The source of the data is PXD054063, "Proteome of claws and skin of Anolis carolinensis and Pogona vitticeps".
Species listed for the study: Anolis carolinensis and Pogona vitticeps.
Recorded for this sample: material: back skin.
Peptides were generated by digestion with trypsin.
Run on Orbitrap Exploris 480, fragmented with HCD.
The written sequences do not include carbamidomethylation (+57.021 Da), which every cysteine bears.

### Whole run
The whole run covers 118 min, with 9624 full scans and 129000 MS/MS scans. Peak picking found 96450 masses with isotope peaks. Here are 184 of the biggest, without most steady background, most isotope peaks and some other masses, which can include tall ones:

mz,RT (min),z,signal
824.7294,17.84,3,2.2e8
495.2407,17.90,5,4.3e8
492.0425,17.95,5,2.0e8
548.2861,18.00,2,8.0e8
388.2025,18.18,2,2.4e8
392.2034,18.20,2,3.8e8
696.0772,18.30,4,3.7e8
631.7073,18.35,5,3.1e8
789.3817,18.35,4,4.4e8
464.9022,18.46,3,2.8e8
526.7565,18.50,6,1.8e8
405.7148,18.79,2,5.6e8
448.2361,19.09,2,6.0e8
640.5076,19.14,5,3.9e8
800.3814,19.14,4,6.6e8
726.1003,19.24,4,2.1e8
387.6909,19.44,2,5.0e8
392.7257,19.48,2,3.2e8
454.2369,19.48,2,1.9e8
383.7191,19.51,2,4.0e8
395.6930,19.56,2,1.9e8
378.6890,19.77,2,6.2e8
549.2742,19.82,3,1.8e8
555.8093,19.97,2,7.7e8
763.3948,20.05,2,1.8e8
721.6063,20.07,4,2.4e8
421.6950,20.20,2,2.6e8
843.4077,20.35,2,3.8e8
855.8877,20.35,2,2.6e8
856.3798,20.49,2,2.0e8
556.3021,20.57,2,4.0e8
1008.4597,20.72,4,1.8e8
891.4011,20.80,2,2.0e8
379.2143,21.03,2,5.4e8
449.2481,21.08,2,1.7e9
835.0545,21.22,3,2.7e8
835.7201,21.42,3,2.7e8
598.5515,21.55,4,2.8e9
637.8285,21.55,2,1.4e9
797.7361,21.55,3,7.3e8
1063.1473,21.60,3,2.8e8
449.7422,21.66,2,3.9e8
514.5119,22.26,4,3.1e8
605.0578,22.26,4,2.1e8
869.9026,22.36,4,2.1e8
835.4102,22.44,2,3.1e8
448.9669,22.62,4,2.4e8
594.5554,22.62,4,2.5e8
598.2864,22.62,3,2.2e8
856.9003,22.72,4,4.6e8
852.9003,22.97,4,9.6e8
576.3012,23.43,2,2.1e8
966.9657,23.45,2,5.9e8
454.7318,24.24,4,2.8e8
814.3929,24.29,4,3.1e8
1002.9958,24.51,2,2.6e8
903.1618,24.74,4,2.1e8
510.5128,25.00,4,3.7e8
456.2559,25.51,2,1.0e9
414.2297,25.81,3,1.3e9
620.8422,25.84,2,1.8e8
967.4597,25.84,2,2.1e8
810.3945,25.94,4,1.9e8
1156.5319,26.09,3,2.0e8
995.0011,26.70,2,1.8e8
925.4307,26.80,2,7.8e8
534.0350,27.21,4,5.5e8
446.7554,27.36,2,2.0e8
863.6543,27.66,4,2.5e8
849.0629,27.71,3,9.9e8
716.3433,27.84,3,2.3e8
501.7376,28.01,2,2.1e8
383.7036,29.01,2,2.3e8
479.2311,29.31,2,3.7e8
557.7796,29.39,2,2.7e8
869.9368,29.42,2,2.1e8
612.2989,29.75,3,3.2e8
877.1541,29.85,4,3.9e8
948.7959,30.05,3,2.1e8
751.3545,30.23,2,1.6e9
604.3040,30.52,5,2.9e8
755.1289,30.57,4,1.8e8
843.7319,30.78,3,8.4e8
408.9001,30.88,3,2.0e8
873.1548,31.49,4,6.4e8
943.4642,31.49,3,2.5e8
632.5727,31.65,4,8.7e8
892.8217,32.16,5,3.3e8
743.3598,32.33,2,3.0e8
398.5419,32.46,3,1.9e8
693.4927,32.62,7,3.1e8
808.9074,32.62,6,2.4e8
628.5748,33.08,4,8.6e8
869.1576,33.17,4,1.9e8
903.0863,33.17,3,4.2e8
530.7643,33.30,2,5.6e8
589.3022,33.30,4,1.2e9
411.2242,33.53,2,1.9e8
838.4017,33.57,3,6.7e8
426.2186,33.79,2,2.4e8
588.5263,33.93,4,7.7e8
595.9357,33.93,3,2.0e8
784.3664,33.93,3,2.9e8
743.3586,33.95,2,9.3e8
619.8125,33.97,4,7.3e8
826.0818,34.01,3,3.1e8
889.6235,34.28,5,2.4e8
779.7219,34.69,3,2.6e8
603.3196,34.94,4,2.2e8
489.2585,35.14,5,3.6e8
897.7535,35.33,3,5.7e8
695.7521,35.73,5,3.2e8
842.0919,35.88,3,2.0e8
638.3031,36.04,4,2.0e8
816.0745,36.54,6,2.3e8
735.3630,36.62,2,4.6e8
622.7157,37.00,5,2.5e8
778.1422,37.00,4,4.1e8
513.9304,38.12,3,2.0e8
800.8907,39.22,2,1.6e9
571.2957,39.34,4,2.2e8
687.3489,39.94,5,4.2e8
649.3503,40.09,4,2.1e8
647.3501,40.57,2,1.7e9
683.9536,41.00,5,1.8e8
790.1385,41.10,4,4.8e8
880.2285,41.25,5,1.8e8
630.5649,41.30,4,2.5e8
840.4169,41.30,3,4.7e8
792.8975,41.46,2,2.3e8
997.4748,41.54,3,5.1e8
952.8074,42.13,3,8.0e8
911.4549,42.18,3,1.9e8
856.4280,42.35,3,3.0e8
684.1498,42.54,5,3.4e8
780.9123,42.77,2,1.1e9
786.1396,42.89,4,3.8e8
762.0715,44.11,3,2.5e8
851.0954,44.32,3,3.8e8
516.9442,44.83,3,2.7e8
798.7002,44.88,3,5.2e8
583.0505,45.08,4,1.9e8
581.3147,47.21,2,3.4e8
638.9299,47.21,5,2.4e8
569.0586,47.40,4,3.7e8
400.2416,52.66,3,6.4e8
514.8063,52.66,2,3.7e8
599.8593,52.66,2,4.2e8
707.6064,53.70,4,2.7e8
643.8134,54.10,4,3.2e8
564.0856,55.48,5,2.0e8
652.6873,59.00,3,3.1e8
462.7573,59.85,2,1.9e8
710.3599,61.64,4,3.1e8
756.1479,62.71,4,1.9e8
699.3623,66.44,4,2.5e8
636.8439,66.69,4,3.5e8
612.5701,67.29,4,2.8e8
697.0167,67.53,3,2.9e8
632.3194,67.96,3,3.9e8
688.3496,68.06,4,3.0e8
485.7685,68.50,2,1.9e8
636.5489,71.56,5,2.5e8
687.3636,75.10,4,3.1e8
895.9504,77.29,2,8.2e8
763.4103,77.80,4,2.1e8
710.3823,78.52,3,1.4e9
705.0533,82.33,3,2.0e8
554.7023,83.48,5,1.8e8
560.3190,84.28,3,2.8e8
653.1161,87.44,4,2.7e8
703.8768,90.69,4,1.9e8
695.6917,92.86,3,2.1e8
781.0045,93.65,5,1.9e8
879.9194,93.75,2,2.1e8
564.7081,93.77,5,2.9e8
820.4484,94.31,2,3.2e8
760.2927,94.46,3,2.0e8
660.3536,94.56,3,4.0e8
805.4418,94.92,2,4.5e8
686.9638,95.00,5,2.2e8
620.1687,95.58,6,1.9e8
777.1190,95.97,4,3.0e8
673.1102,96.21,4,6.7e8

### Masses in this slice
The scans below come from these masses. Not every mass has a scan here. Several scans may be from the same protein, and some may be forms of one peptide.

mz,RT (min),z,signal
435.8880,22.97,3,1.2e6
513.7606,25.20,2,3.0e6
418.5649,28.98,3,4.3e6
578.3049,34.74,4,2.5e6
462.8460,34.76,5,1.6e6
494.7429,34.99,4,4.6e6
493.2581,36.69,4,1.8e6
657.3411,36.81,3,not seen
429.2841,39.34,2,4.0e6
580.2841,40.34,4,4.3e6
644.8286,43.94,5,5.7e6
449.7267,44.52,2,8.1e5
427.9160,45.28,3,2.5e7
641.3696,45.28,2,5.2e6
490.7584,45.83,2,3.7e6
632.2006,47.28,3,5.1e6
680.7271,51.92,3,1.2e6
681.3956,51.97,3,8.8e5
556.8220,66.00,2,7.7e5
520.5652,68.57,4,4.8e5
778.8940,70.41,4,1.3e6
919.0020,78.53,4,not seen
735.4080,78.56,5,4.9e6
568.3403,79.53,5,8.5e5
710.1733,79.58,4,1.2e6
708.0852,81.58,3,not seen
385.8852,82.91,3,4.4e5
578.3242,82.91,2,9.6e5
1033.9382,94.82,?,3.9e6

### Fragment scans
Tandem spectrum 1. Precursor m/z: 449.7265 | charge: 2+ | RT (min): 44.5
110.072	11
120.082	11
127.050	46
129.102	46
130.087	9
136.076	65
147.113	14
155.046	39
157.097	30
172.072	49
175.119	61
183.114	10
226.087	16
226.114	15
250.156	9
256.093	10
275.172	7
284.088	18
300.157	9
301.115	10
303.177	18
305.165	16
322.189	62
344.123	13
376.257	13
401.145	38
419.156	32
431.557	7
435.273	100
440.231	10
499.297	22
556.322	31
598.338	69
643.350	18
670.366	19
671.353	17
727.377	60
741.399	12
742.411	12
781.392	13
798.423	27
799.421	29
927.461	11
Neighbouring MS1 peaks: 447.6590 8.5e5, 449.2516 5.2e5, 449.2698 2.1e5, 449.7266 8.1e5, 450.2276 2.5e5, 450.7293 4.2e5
Proposed peptide: GNEYIFR
Match confidence: good, 95%
Close rivals: none
From: Titin (TTN, A0ABM5EUM0)
Fragment assignments:
immonium F	120.082
immonium Y	136.076
b2-NH3	155.046
b2	172.072
y1	175.119
b3-NH3	284.088
b3	301.115
y2-NH3	305.165
y2	322.189
y3	435.273
y4	598.338
y5	727.377

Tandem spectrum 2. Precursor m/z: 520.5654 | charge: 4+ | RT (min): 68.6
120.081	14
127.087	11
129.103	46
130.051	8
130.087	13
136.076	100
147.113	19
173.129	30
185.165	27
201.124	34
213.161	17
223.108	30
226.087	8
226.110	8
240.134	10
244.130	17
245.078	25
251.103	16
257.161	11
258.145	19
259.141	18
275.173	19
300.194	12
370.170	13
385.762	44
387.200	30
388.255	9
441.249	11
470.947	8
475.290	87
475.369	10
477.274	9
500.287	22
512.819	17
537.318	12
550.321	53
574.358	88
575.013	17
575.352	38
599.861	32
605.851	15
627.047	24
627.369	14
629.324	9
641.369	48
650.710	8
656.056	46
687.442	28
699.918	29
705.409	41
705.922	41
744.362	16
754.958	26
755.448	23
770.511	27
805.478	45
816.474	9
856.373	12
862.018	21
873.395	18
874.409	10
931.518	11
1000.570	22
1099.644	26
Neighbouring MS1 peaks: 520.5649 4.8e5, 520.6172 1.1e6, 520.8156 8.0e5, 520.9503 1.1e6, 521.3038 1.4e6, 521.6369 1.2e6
Proposed peptide: LSGVLTVKAGEPIRIEAGLR
Match confidence: firm, 99%
Close rivals: none
From: Titin (TTN, A0ABM5EUM0)
Fragment assignments:
a2	173.129
b2	201.124
b3-H2O	240.134
internal SGV	244.130
internal KAG	257.161
b3	258.145
y9^2+	512.819
y15^3+	537.318
y16^3+	575.013
y11^2+	605.851
y18^3+	627.047
y12^2+	641.369
y19^3+	656.056
y13^2+	705.409
y14^2+	754.958
y15^2+	805.478
y16^2+	862.018

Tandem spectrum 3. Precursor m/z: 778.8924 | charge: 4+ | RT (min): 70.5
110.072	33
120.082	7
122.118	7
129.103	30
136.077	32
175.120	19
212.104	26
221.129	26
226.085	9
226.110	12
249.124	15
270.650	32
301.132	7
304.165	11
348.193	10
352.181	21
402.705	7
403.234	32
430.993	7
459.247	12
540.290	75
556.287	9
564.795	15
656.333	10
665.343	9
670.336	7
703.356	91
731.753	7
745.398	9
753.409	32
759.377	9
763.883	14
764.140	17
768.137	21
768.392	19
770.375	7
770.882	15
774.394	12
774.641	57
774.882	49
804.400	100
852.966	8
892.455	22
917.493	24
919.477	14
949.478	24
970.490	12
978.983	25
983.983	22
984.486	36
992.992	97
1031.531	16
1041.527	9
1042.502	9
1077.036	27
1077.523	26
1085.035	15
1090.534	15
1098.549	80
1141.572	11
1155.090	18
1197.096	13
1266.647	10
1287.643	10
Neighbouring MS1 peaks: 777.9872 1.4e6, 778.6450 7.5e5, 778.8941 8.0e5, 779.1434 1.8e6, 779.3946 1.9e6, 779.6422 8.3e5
Proposed peptide: TFVYLK[Carbamyl]WRRPDYDGGSPNLTYHVER
Match confidence: good, 85%
Close rivals: none
From: Titin (TTN, A0ABM5EUM0)
Fragment assignments:
immonium H	110.072
immonium F	120.082
immonium Y	136.077
y1	175.120
internal PN	212.104
a2	221.129
b2	249.124
y4^2+	270.650
internal YH	301.132
y2	304.165
b3	348.193
y5^2+	352.181
y6^2+	402.705
y3	403.234
y7^2+	459.247
y4	540.290
y9-NH3^2+	556.287
y9^2+	564.795
y12-H2O^2+	656.333
y12^2+	665.343
y5	703.356
b11^2+	753.409
prec-H2O^4+	774.394
prec-NH3^4+	774.641
y6	804.400
b13^2+	892.455
y7	917.493
b15^2+	949.478
b16-H2O^2+	983.983
b16-NH3^2+	984.486
b16^2+	992.992
y8	1031.531
b17^2+	1041.527
b18^2+	1098.549
b19^2+	1155.090
b20-NH3^2+	1197.096

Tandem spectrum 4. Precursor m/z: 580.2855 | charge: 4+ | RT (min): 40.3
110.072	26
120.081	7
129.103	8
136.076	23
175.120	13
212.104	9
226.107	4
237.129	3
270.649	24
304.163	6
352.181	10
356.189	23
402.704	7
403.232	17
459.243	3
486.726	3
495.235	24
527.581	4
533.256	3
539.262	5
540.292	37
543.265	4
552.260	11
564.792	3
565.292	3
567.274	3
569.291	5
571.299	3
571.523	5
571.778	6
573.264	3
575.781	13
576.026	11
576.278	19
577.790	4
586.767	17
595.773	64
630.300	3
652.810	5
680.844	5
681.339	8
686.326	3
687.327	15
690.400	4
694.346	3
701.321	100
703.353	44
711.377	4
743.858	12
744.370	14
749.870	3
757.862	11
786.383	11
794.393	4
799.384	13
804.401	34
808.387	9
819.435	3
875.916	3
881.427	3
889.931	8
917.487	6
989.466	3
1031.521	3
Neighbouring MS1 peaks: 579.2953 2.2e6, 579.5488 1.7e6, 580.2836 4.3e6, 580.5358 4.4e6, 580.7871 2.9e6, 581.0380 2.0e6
Compared with scan 3, the neutral mass is about 794.43 Da lighter. Shared peaks include scan 3's y5, y5^2+, y6, y6^2+, y7, y7^2+, y8 and y9^2+. Shifted by that mass, divided by the ion's charge: that scan's b11^2+ to 356.189 (b5^2+ here), b13^2+ to 495.235 (b7^2+ here), b15^2+ to 552.260 (b9^2+ here), b16^2+ to 595.773 (b10^2+ here), b18^2+ to 701.321 (b12^2+ here).
Proposed peptide: WRRPDYDGGSPNLTYHVER
Match confidence: firm, 99%
Close rivals: none
From: Titin (TTN, A0ABM5EUM0)
Fragment assignments:
immonium H	110.072
immonium Y	136.076
y1	175.120
internal PN	212.104
y4^2+	270.649
y2	304.163
y5^2+	352.181
b5^2+	356.189
y6^2+	402.704
y3	403.232
y7^2+	459.243
b7-NH3^2+	486.726
b7^2+	495.235
b14^3+	539.262
y4	540.292
b9^2+	552.260
y9^2+	564.792
y9^2+ iso1	565.292
prec-H2O^4+	575.781
prec-NH3^4+	576.026
prec-NH3^4+ iso1	576.278
b10-H2O^2+	586.767
b10^2+	595.773
y5-NH3	686.326
b5-NH3	694.346
b12^2+	701.321
y5	703.353
b5	711.377
b13^2+	757.862
y6-H2O	786.383
b14-H2O^2+	799.384
y6	804.401
b14^2+	808.387
y7	917.487
b7	989.466
y8	1031.521

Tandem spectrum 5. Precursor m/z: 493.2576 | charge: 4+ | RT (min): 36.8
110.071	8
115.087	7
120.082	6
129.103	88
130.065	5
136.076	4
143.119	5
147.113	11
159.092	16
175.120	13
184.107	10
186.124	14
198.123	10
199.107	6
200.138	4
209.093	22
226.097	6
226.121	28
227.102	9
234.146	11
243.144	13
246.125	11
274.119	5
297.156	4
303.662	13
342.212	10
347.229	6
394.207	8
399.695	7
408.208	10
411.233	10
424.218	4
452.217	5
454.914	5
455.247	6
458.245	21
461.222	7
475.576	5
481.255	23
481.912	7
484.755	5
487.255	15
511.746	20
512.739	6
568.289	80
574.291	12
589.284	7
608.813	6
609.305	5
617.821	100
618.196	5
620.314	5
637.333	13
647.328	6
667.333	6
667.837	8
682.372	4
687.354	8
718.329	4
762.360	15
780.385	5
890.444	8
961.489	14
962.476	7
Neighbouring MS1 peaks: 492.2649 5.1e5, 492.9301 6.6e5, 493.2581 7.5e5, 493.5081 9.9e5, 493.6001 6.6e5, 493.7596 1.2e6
Proposed peptide: GKPQPEVSWAKDNADLSK
Match confidence: firm, 99%
Close rivals: none
From: Titin (TTN, A0ABM5EUM0)
Fragment assignments:
y1-H2O	129.103
y1	147.113
immonium W	159.092
b2	186.124
y2	234.146
y3	347.229
b4-NH3	394.207
b4	411.233
y9^2+	481.255
y10^2+	574.291
y11-H2O^2+	608.813
y11-NH3^2+	609.305
b6-NH3	620.314
b6	637.333
y6	647.328
y12^2+	667.333
y12^2+ iso1	667.837
y7	762.360
y14^2+	780.385
y8	890.444
y9	961.489

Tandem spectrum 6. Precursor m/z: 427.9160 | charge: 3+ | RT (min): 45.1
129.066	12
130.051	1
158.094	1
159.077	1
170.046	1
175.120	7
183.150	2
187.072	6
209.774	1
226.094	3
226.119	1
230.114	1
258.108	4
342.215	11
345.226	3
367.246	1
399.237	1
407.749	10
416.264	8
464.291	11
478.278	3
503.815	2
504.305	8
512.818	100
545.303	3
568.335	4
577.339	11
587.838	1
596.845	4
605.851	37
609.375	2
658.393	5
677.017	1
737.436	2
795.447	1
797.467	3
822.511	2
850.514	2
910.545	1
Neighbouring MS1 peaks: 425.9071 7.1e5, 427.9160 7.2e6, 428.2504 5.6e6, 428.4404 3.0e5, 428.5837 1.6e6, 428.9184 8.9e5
Proposed peptide: AGEPIRIEAGLR
Match confidence: firm, 99%
Close rivals: none
From: Titin (TTN, A0ABM5EUM0)
Fragment assignments:
b2	129.066
y1-NH3	158.094
internal GE-CO	159.077
y1	175.120
internal GE	187.072
a3	230.114
b3	258.108
y9^3+	342.215
y3	345.226
internal PIR	367.246
y4-NH3	399.237
y7^2+	407.749
y4	416.264
y8^2+	464.291
y9-H2O^2+	503.815
y9-NH3^2+	504.305
y9^2+	512.818
y5	545.303
y10-H2O^2+	568.335
y10^2+	577.339
y11-H2O^2+	596.845
y11^2+	605.851
internal PIRIE	609.375
y6	658.393
b7	737.436
y7-NH3	797.467
y8-NH3	910.545

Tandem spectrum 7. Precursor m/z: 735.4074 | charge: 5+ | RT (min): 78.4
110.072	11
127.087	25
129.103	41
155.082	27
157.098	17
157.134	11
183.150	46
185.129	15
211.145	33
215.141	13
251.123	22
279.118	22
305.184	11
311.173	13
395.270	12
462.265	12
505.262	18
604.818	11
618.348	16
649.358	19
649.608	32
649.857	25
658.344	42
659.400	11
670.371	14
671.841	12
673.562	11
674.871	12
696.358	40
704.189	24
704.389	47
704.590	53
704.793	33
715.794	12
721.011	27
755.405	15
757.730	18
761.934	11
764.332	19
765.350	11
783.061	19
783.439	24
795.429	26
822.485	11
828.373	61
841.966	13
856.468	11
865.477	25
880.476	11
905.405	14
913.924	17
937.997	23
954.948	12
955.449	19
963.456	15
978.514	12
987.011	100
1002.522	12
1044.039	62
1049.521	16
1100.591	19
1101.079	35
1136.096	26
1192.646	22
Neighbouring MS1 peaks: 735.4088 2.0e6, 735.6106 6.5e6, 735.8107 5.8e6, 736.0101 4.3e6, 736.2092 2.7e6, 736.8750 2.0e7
Proposed peptide: VGPGPIVETKTPILAINPIDRPGEPENLHIAETGK
Match confidence: good, 90%
Close rivals: none
From: Titin (TTN, A0ABM5EUM0)
Fragment assignments:
immonium H	110.072
a2	129.103
b2	157.098
y3	305.184
b4	311.173
internal PILA	395.270
y5	505.262
y11^2+	604.818
y6	618.348
y18^3+	658.344
y19^3+	696.358
y33^5+	704.189
y33^5+ iso1	704.389
y33^5+ iso2	704.590
y33^5+ iso3	704.793
y7	755.405
y21^3+	757.730
y22^3+	795.429
y24^3+	865.477
y18^2+	987.011
y19^2+	1044.039
y20^2+	1100.591
y21^2+	1136.096
y22^2+	1192.646

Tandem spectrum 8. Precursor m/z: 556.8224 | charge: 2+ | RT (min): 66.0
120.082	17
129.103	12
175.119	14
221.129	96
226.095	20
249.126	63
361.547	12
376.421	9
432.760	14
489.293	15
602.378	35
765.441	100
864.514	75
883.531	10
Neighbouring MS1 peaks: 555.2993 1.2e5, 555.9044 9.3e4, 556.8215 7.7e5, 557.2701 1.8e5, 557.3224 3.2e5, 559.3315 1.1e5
Proposed peptide: TFVYLKWR
Match confidence: firm, 99%
Close rivals: none
From: Titin (TTN, A0ABM5EUM0)
Fragment assignments:
immonium F	120.082
y1	175.119
a2	221.129
b2	249.126
y6^2+	432.760
y3	489.293
y4	602.378
y5	765.441
y6	864.514

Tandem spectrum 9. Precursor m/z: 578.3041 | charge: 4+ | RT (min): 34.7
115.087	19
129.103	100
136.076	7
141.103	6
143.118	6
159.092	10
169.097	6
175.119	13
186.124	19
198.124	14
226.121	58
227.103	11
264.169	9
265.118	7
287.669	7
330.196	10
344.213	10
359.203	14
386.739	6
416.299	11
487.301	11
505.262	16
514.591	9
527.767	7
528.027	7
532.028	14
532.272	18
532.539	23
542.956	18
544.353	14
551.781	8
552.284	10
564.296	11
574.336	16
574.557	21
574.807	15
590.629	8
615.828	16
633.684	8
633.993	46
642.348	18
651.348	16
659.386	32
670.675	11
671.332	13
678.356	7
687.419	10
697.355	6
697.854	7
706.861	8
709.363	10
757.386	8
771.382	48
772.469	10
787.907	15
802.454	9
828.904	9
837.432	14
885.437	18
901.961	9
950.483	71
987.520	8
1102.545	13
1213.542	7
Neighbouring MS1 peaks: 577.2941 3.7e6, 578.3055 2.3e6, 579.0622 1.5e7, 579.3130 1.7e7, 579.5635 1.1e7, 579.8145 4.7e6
Relative to scan 5, the neutral mass is about 340.19 Da heavier. Shared peaks include scan 5's b2. Shifted by that mass: scan 5's y1 to 487.301 (y4 here), y2 to 574.336 (y5 here), y3 to 687.419 (y6 here), y6 to 987.520 (y9 here), y7 to 1102.545 (y10 here).
Proposed peptide: GKPQPEVSWAKDNADLSKSPR
Match confidence: firm, 99%
Close rivals: none
From: Titin (TTN, A0ABM5EUM0)
Fragment assignments:
immonium W	159.092
b2-NH3	169.097
y1	175.119
b2	186.124
y5^2+	287.669
y6^2+	344.213
y3	359.203
y4	487.301
b9^2+	505.262
y19^4+	532.028
b10-NH3^2+	532.272
y10^2+	551.781
y10^2+ iso1	552.284
y5	574.336
y11^2+	615.828
y17^3+	633.993
y12-H2O^2+	642.348
y12^2+	651.348
y6	687.419
y14^2+	787.907
y7	802.454
y15^2+	837.432
y16^2+	901.961
y17^2+	950.483
y9	987.520
y10	1102.545

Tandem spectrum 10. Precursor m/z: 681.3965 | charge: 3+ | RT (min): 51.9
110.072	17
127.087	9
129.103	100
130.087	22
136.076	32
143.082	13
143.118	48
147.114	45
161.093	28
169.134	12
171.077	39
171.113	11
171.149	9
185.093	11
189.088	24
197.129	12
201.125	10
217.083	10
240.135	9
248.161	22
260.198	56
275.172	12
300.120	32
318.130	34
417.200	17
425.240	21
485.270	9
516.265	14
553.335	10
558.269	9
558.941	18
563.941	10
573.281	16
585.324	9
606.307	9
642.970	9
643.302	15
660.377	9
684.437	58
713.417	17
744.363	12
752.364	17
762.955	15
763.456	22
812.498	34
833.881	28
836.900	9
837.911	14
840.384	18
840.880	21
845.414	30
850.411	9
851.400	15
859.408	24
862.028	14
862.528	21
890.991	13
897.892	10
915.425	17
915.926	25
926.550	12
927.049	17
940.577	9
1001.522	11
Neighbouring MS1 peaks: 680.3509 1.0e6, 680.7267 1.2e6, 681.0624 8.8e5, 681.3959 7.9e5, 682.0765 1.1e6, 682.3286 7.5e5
Proposed peptide: TSEVVVKEEVQKPVLDLK isolated at M+2
Match confidence: firm, 99%
Close rivals: none
From: Titin (TTN, A0ABM5EUM0)
Fragment assignments:
y1-H2O	129.103
y1-NH3	130.087
y1	147.114
a2	161.093
b2-H2O	171.077
b2	189.088
y2	260.198
b3-H2O	300.120
b3	318.130
b4	417.200
internal PVLD	425.240
b5	516.265
b11-NH3^2+	606.307
y6	684.437
y12^2+	713.417
y13^2+	762.955
y13^2+ iso1	763.456
y14^2+	812.498
y15^2+	862.028
y15^2+ iso1	862.528
b16^2+	890.991
y16^2+	926.550
y16^2+ iso1	927.049
y8	940.577
b9	1001.522

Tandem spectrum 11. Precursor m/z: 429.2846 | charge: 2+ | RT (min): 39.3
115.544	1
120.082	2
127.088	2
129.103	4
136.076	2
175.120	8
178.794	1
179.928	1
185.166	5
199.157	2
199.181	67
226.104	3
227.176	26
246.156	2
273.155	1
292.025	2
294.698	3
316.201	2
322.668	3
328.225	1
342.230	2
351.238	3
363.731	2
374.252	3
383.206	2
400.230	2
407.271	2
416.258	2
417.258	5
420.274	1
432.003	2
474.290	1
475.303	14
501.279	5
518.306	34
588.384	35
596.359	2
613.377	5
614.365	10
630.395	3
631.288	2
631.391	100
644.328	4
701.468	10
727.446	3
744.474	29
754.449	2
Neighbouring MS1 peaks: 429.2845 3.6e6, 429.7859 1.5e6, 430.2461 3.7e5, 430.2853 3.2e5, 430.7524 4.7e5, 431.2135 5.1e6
Proposed peptide: ILLTK[Carbamyl]AR
Match confidence: good, 90%
Close rivals: none
From: Titin (TTN, A0ABM5EUM0)
Fragment assignments:
y1	175.120
a2	199.181
b2	227.176
y2	246.156
internal TK[Carbamyl]	273.155
y5^2+	316.201
internal LLT	328.225
b6^2+	342.230
y3-NH3	400.230
y3	417.258
prec-H2O^2+	420.274
y4-NH3	501.279
y4	518.306
y5-H2O	613.377
y5-NH3	614.365
y5	631.391
y6-NH3	727.446
y6	744.474

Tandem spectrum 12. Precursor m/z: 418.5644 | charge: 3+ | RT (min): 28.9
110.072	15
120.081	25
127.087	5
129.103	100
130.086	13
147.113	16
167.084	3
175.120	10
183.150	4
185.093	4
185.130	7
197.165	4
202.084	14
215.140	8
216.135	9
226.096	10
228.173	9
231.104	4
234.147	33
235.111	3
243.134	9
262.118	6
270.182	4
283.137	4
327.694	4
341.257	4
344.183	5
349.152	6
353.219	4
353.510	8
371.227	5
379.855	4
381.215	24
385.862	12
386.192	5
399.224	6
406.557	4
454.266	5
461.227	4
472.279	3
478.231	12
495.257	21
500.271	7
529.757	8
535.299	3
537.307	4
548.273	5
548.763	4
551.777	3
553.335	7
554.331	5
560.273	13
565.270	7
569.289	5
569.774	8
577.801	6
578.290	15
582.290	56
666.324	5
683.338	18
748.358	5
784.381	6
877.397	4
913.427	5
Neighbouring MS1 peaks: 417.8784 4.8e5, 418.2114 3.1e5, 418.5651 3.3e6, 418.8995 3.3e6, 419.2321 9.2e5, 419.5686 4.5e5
Proposed peptide: VKIETTSNFSK
Match confidence: firm, 99%
Close rivals: none
From: Titin (TTN, A0ABM5EUM0)
Fragment assignments:
immonium F	120.081
y1-H2O	129.103
y1-NH3	130.086
y1	147.113
internal SN	202.084
internal IE-CO	215.140
y2-H2O	216.135
b2	228.173
y2	234.147
internal FS	235.111
internal IE	243.134
internal NF	262.118
y5-NH3^2+	283.137
b6-H2O^2+	327.694
b3	341.257
internal IET	344.183
internal SNF	349.152
y3	381.215
internal KIET	472.279
y4-NH3	478.231
y4	495.257
b5-H2O	553.335
y5-NH3	565.270
y10-NH3^2+	569.289
y10^2+	577.801
y5	582.290
y6	683.338
y7	784.381
y8	913.427

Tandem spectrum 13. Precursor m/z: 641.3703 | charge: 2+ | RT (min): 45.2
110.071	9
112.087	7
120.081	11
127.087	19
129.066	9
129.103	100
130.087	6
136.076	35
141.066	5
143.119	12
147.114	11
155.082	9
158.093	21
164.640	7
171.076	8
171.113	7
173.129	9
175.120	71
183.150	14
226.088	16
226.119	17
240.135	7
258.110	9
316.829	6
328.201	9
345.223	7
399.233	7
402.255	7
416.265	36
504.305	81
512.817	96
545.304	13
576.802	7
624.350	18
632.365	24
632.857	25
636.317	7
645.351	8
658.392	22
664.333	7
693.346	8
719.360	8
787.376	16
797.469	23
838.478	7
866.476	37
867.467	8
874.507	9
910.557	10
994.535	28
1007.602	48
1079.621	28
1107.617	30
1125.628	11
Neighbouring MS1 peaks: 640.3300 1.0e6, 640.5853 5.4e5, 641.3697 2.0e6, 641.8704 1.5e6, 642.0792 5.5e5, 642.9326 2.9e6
Same neutral mass as scan 6, in a different charge state and at about the same time. Recurring here: scan 6's b2, b3, y1, y3, y4, y5, y6 and y9^2+.
Proposed peptide: AGEPIRIEAGLR
Match confidence: firm, 99%
Close rivals: none
From: Titin (TTN, A0ABM5EUM0)
Fragment assignments:
immonium R-NH3	112.087
b2	129.066
internal GL-CO	143.119
y1-NH3	158.093
internal GL	171.113
y1	175.120
b3	258.110
y3-NH3	328.201
y3	345.223
y4-NH3	399.233
y4	416.265
y9-NH3^2+	504.305
y9^2+	512.817
y5	545.304
b6	624.350
prec-H2O^2+	632.365
prec-NH3^2+	632.857
y6	658.392
y7-NH3	797.469
a8	838.478
b8	866.476
y8-NH3	910.557
b10	994.535
y9-NH3	1007.602
a11	1079.621
b11	1107.617

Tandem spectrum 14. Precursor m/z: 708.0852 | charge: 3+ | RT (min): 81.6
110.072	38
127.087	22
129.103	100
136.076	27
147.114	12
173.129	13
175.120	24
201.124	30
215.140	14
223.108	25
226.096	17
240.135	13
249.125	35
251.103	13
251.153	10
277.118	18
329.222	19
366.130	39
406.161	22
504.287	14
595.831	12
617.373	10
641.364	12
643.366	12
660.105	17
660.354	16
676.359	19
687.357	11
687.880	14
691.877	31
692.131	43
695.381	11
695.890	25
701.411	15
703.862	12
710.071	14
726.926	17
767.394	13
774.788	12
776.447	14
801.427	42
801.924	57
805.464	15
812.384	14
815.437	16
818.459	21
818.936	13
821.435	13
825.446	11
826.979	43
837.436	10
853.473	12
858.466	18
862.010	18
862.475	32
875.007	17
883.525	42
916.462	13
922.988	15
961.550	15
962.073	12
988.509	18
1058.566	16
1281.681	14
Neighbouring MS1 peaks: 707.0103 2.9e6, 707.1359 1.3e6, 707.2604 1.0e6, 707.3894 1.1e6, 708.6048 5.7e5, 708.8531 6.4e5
Proposed peptide: LSGVLTVK[Carbamyl]AGEPIRIEAGLR
Match confidence: speculative, 35%
Close rivals: none
From: Titin (TTN, A0ABM5EUM0), if the peptide is right
Fragment assignments:
a2	173.129
y1	175.120
b2	201.124
b3-H2O	240.135
y12^2+	641.364
y13^2+	726.926
y14^2+	776.447
y15-NH3^2+	818.459
y15^2+	826.979
y16-NH3^2+	875.007
y16^2+	883.525
y18^2+	961.550

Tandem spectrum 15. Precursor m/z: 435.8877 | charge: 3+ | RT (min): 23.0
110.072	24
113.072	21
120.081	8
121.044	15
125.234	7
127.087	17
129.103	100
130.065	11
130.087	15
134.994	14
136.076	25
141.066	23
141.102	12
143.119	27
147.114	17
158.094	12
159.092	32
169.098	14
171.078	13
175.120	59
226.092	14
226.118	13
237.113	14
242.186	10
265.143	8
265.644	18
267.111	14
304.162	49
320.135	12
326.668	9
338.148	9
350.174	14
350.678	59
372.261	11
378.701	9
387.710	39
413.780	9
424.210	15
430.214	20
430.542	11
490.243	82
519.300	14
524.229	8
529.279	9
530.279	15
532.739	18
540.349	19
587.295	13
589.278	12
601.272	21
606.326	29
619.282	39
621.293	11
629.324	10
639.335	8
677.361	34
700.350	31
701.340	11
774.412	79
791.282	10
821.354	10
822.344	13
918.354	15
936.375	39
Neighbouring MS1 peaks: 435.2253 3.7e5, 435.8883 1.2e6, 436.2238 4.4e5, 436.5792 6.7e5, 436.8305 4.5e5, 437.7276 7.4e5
Proposed peptide: KLKDSDEWER
Match confidence: firm, 99%
Close rivals: none
From: Titin (TTN, A0ABM5EUM0)
Fragment assignments:
y1-NH3	158.094
immonium W	159.092
y1	175.120
y3-NH3^2+	237.113
b2	242.186
y2	304.162
prec-NH3^3+	430.214
y3	490.243
y8-NH3^2+	524.229
y8^2+	532.739
y9^2+	589.278
y4-H2O	601.272
y4	619.282
y6	821.354
y7-H2O	918.354
y7	936.375

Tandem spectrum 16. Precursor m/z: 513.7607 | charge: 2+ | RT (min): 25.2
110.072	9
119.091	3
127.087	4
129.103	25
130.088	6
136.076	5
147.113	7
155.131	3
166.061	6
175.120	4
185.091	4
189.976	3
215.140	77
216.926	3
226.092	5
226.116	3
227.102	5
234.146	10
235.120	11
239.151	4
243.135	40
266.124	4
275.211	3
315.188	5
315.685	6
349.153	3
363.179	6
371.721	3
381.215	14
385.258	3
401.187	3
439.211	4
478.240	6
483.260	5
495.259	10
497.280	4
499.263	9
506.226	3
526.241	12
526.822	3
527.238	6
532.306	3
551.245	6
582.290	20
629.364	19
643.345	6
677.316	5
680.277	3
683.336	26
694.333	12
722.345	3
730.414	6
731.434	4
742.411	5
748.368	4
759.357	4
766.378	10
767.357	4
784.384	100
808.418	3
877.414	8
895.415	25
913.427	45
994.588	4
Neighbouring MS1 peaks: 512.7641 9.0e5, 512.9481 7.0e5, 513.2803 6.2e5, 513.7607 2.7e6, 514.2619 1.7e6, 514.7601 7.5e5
Compared with scan 12, the neutral mass is about 227.16 Da lighter. Shared peaks include that scan's y1, y2, y3, y4, y5, y6, y7 and y8.
Proposed peptide: IETTSNFSK
Match confidence: firm, 99%
Close rivals: none
From: Titin (TTN, A0ABM5EUM0)
Fragment assignments:
y1-H2O	129.103
y1-NH3	130.088
y1	147.113
a2	215.140
y2	234.146
b2	243.135
internal SNF	349.153
y3	381.215
y4	495.259
y5	582.290
y6	683.336
y7-H2O	766.378
y7-NH3	767.357
y7	784.384
y8-H2O	895.415
y8	913.427
Likely interfering peptide: PHQYPALTPEQKK/3 at m/z 512.95, with b2 235.120, y2 275.211, b3 363.179, b4 526.241, y5 629.364, b6 694.333, y6 730.414

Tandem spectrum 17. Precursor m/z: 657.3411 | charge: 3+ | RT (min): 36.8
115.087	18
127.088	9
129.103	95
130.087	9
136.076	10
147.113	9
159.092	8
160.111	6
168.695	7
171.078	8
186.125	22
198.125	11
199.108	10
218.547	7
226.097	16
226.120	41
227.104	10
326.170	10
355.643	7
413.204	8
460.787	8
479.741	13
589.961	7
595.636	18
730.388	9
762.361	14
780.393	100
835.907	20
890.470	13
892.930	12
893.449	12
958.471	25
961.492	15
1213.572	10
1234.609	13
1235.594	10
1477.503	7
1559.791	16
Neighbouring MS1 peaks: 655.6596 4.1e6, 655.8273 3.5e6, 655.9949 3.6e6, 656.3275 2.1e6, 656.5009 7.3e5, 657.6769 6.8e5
Same neutral mass as scan 5, in a different charge state and at about the same time. Shared peaks include scan 5's b2, y1, y7, y9 and y14^2+.
Proposed peptide: GKPQPEVSWAKDNADLSK
Match confidence: good, 90%
Close rivals: none
From: Titin (TTN, A0ABM5EUM0)
Fragment assignments:
y1-H2O	129.103
y1-NH3	130.087
y1	147.113
immonium W	159.092
b2	186.125
internal PEV	326.170
internal PEVS	413.204
y16^3+	595.636
y7	762.361
y14^2+	780.393
y15-NH3^2+	835.907
y8	890.470
y16^2+	892.930
y9	961.492
y11	1234.609
y14	1559.791

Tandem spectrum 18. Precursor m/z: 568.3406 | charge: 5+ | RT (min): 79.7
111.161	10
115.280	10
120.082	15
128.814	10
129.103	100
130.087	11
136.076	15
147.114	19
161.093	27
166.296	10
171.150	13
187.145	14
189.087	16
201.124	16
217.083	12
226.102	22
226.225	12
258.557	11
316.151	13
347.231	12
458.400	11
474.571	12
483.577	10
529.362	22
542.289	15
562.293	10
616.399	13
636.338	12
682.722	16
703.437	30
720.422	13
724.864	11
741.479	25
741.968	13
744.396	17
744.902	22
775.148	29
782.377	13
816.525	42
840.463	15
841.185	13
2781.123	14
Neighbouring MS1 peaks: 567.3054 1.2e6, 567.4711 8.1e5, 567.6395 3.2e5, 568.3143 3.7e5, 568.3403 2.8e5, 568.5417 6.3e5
Proposed peptide: TSEVVVKEEVQKPVLDLKLSGVLTVK
Match confidence: good, 90%
Close rivals: none
From: Titin (TTN, A0ABM5EUM0)
Fragment assignments:
y1-H2O	129.103
y1-NH3	130.087
y1	147.114
a2	161.093
b2	189.087
internal SEV	316.151
y3	347.231
y10^2+	529.362
b10-NH3^2+	542.289
y6	616.399
y7	703.437
y14^2+	741.479
y8	816.525

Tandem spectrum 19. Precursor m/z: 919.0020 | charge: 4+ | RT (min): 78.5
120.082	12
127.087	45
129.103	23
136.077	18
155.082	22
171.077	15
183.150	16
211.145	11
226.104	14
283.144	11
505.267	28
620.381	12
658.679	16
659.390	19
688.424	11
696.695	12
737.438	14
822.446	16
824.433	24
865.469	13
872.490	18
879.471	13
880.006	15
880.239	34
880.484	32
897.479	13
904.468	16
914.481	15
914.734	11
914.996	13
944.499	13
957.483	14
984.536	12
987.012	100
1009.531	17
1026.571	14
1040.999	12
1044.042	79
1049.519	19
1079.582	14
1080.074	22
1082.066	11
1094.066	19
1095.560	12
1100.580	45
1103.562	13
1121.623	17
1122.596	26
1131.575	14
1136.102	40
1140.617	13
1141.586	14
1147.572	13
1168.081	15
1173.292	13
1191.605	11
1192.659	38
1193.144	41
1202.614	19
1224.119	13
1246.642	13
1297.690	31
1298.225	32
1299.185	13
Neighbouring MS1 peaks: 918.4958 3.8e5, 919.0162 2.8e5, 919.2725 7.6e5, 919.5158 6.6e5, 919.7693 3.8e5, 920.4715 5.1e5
Same neutral mass as scan 7, in a different charge state and at about the same time. Shared peaks include scan 7's y5, y18^2+, y19^2+, y20^2+, y21^2+, y22^2+ and y24^3+.
Proposed peptide: VGPGPIVETKTPILAINPIDRPGEPENLHIAETGK
Match confidence: good, 90%
Close rivals: none
From: Titin (TTN, A0ABM5EUM0)
Fragment assignments:
a2	129.103
y5	505.267
b7	620.381
b15^2+	737.438
y15^2+	824.433
y24^3+	865.469
y18^2+	987.012
y19^2+	1044.042
y20^2+	1100.580
y31^3+	1121.623
y21^2+	1136.102
y32^3+	1140.617
y11-NH3	1191.605
y22^2+	1192.659
y24^2+	1297.690

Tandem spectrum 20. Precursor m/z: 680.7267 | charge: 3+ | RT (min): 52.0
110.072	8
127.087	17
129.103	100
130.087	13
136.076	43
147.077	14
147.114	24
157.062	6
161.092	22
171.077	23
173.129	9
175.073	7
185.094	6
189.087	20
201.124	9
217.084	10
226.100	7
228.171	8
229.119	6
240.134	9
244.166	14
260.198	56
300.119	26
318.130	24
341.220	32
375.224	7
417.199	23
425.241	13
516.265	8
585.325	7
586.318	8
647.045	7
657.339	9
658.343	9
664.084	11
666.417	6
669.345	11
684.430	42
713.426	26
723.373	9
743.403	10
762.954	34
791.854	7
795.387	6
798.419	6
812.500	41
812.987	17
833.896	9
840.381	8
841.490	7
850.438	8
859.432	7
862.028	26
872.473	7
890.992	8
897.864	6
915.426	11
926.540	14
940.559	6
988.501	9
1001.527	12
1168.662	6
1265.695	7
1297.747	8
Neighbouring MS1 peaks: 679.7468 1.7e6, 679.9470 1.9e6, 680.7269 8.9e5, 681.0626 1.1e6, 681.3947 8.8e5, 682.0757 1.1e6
Proposed peptide: TSEVVVKEEVQKPVLDLK
Match confidence: firm, 99%
Close rivals: none
From: Titin (TTN, A0ABM5EUM0)
Fragment assignments:
y1-H2O	129.103
y1-NH3	130.087
y1	147.114
a2	161.092
b2-H2O	171.077
b2	189.087
internal EV-CO	201.124
internal SE	217.084
internal VK	228.171
internal EV	229.119
y2	260.198
b3-H2O	300.119
b3	318.130
y3	375.224
b4	417.199
internal PVLD	425.241
b5	516.265
y17^3+	647.045
y6-H2O	666.417
y6	684.430
y12^2+	713.426
y13^2+	762.954
y14^2+	812.500
y15^2+	862.028
b8	872.473
b16^2+	890.992
y16^2+	926.540
b9	1001.527
y11	1297.747

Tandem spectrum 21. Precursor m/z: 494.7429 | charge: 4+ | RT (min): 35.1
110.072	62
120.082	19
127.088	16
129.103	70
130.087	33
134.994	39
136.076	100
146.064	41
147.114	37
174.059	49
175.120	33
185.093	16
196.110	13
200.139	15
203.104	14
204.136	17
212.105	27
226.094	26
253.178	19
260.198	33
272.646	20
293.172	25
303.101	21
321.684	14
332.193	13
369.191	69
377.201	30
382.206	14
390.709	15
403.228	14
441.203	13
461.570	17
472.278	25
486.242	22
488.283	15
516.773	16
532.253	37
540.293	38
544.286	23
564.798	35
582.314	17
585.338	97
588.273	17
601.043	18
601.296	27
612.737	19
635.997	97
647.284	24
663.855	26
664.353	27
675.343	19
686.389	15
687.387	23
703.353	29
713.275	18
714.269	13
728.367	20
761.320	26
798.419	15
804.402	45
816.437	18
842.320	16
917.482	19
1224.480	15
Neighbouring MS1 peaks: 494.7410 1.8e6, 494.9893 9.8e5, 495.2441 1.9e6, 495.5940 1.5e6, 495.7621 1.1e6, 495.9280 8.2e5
Against scan 4, the neutral mass is about 342.17 Da lighter. The peaks in common include that scan's y1, y3, y4, y5, y6, y7 and y9^2+. Moved by the same mass: scan 4's b7 to 647.284 (b5 here).
Proposed peptide: RPDYDGGSPNLTYHVER
Match confidence: good, 90%
Close rivals: none
From: Titin (TTN, A0ABM5EUM0)
Fragment assignments:
immonium H	110.072
immonium Y	136.076
y1	175.120
b3	369.191
y3	403.228
b4	532.253
y4	540.293
y9^2+	564.798
b5	647.284
y5	703.353
b7	761.320
y6	804.402
y7	917.482

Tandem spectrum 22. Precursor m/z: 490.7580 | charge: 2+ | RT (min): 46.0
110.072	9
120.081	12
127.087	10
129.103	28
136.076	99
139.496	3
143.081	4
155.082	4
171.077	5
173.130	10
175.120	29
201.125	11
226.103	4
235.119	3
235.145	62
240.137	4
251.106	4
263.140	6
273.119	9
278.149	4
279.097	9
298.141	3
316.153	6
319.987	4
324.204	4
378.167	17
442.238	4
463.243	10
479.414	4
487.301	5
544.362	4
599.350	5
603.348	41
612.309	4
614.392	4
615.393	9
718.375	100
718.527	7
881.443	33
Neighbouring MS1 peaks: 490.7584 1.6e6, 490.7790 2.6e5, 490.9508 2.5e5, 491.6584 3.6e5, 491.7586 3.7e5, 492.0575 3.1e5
Proposed peptide: VYDISIDR
Match confidence: fair, 65%
Close rivals: none
From: Titin (TTN, A0ABM5EUM0), if the peptide is right
Fragment assignments:
immonium Y	136.076
internal IS-CO	173.130
y1	175.120
internal IS	201.125
a2	235.145
b2	263.140
y2-NH3	273.119
internal YD	279.097
internal DIS-H2O	298.141
internal DIS	316.153
b3	378.167
y5	603.348
y6	718.375
y7	881.443

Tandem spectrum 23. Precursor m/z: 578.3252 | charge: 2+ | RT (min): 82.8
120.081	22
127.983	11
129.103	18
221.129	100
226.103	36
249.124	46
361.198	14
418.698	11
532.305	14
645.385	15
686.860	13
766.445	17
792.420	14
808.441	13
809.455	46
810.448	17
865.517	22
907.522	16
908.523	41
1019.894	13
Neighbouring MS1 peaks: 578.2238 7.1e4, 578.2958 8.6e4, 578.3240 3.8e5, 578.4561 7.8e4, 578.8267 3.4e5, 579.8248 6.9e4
Relative to scan 8, the neutral mass is about 43.01 Da heavier. Recurring here: that scan's b2. Moved by the same mass: scan 8's y3 to 532.305, y4 to 645.385, y5 to 808.441, y6 to 907.522.
Proposed peptide: TFVYLK[Carbamyl]WR
Match confidence: good, 90%
Close rivals: none
From: Titin (TTN, A0ABM5EUM0)
Fragment assignments:
immonium F	120.081
a2	221.129
b2	249.124
y2	361.198
y3	532.305
y4	645.385
y5	808.441
y6	907.522

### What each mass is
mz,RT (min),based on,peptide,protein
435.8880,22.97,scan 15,KLKDSDEWER,TTN
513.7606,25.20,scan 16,IETTSNFSK,TTN
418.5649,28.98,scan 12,VKIETTSNFSK,TTN
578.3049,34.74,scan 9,GKPQPEVSWAKDNADLSKSPR,TTN
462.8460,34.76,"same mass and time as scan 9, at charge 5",GKPQPEVSWAKDNADLSKSPR,TTN
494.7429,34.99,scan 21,RPDYDGGSPNLTYHVER,TTN
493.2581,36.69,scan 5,GKPQPEVSWAKDNADLSK,TTN
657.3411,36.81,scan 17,GKPQPEVSWAKDNADLSK,TTN
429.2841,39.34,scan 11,ILLTK[Carbamyl]AR,TTN
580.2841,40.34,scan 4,WRRPDYDGGSPNLTYHVER,TTN
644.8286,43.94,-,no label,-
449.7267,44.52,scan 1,GNEYIFR,TTN
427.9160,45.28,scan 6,AGEPIRIEAGLR,TTN
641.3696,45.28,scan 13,AGEPIRIEAGLR,TTN
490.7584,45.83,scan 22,VYDISIDR (uncertain),"TTN, if the peptide is right"
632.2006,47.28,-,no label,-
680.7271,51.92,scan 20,TSEVVVKEEVQKPVLDLK,TTN
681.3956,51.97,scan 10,TSEVVVKEEVQKPVLDLK isolated at M+2,TTN
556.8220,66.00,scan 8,TFVYLKWR,TTN
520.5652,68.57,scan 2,LSGVLTVKAGEPIRIEAGLR,TTN
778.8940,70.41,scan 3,TFVYLK[Carbamyl]WRRPDYDGGSPNLTYHVER,TTN
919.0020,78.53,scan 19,VGPGPIVETKTPILAINPIDRPGEPENLHIAETGK,TTN
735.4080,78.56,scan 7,VGPGPIVETKTPILAINPIDRPGEPENLHIAETGK,TTN
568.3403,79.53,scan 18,TSEVVVKEEVQKPVLDLKLSGVLTVK,TTN
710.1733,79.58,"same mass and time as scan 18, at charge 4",TSEVVVKEEVQKPVLDLKLSGVLTVK,TTN
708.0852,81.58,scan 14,LSGVLTVK[Carbamyl]AGEPIRIEAGLR (only a guess),"TTN, if the peptide is right"
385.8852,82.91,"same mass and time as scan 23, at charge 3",TFVYLK[Carbamyl]WR,TTN
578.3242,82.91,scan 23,TFVYLK[Carbamyl]WR,TTN
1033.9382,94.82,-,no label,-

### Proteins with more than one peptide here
- Scans 1, 2, 3, 4, 5, 6, 7, 8, 9, 10, 11, 12, 13, 15, 16, 17, 18, 19, 20, 21 and 23: 16 peptides of Titin (TTN, A0ABM5EUM0). These scans cover residues 20155-20224, 20264-20340 and 20436-20442 of its 35318 residues. Scans 14 and 22 may belong here too.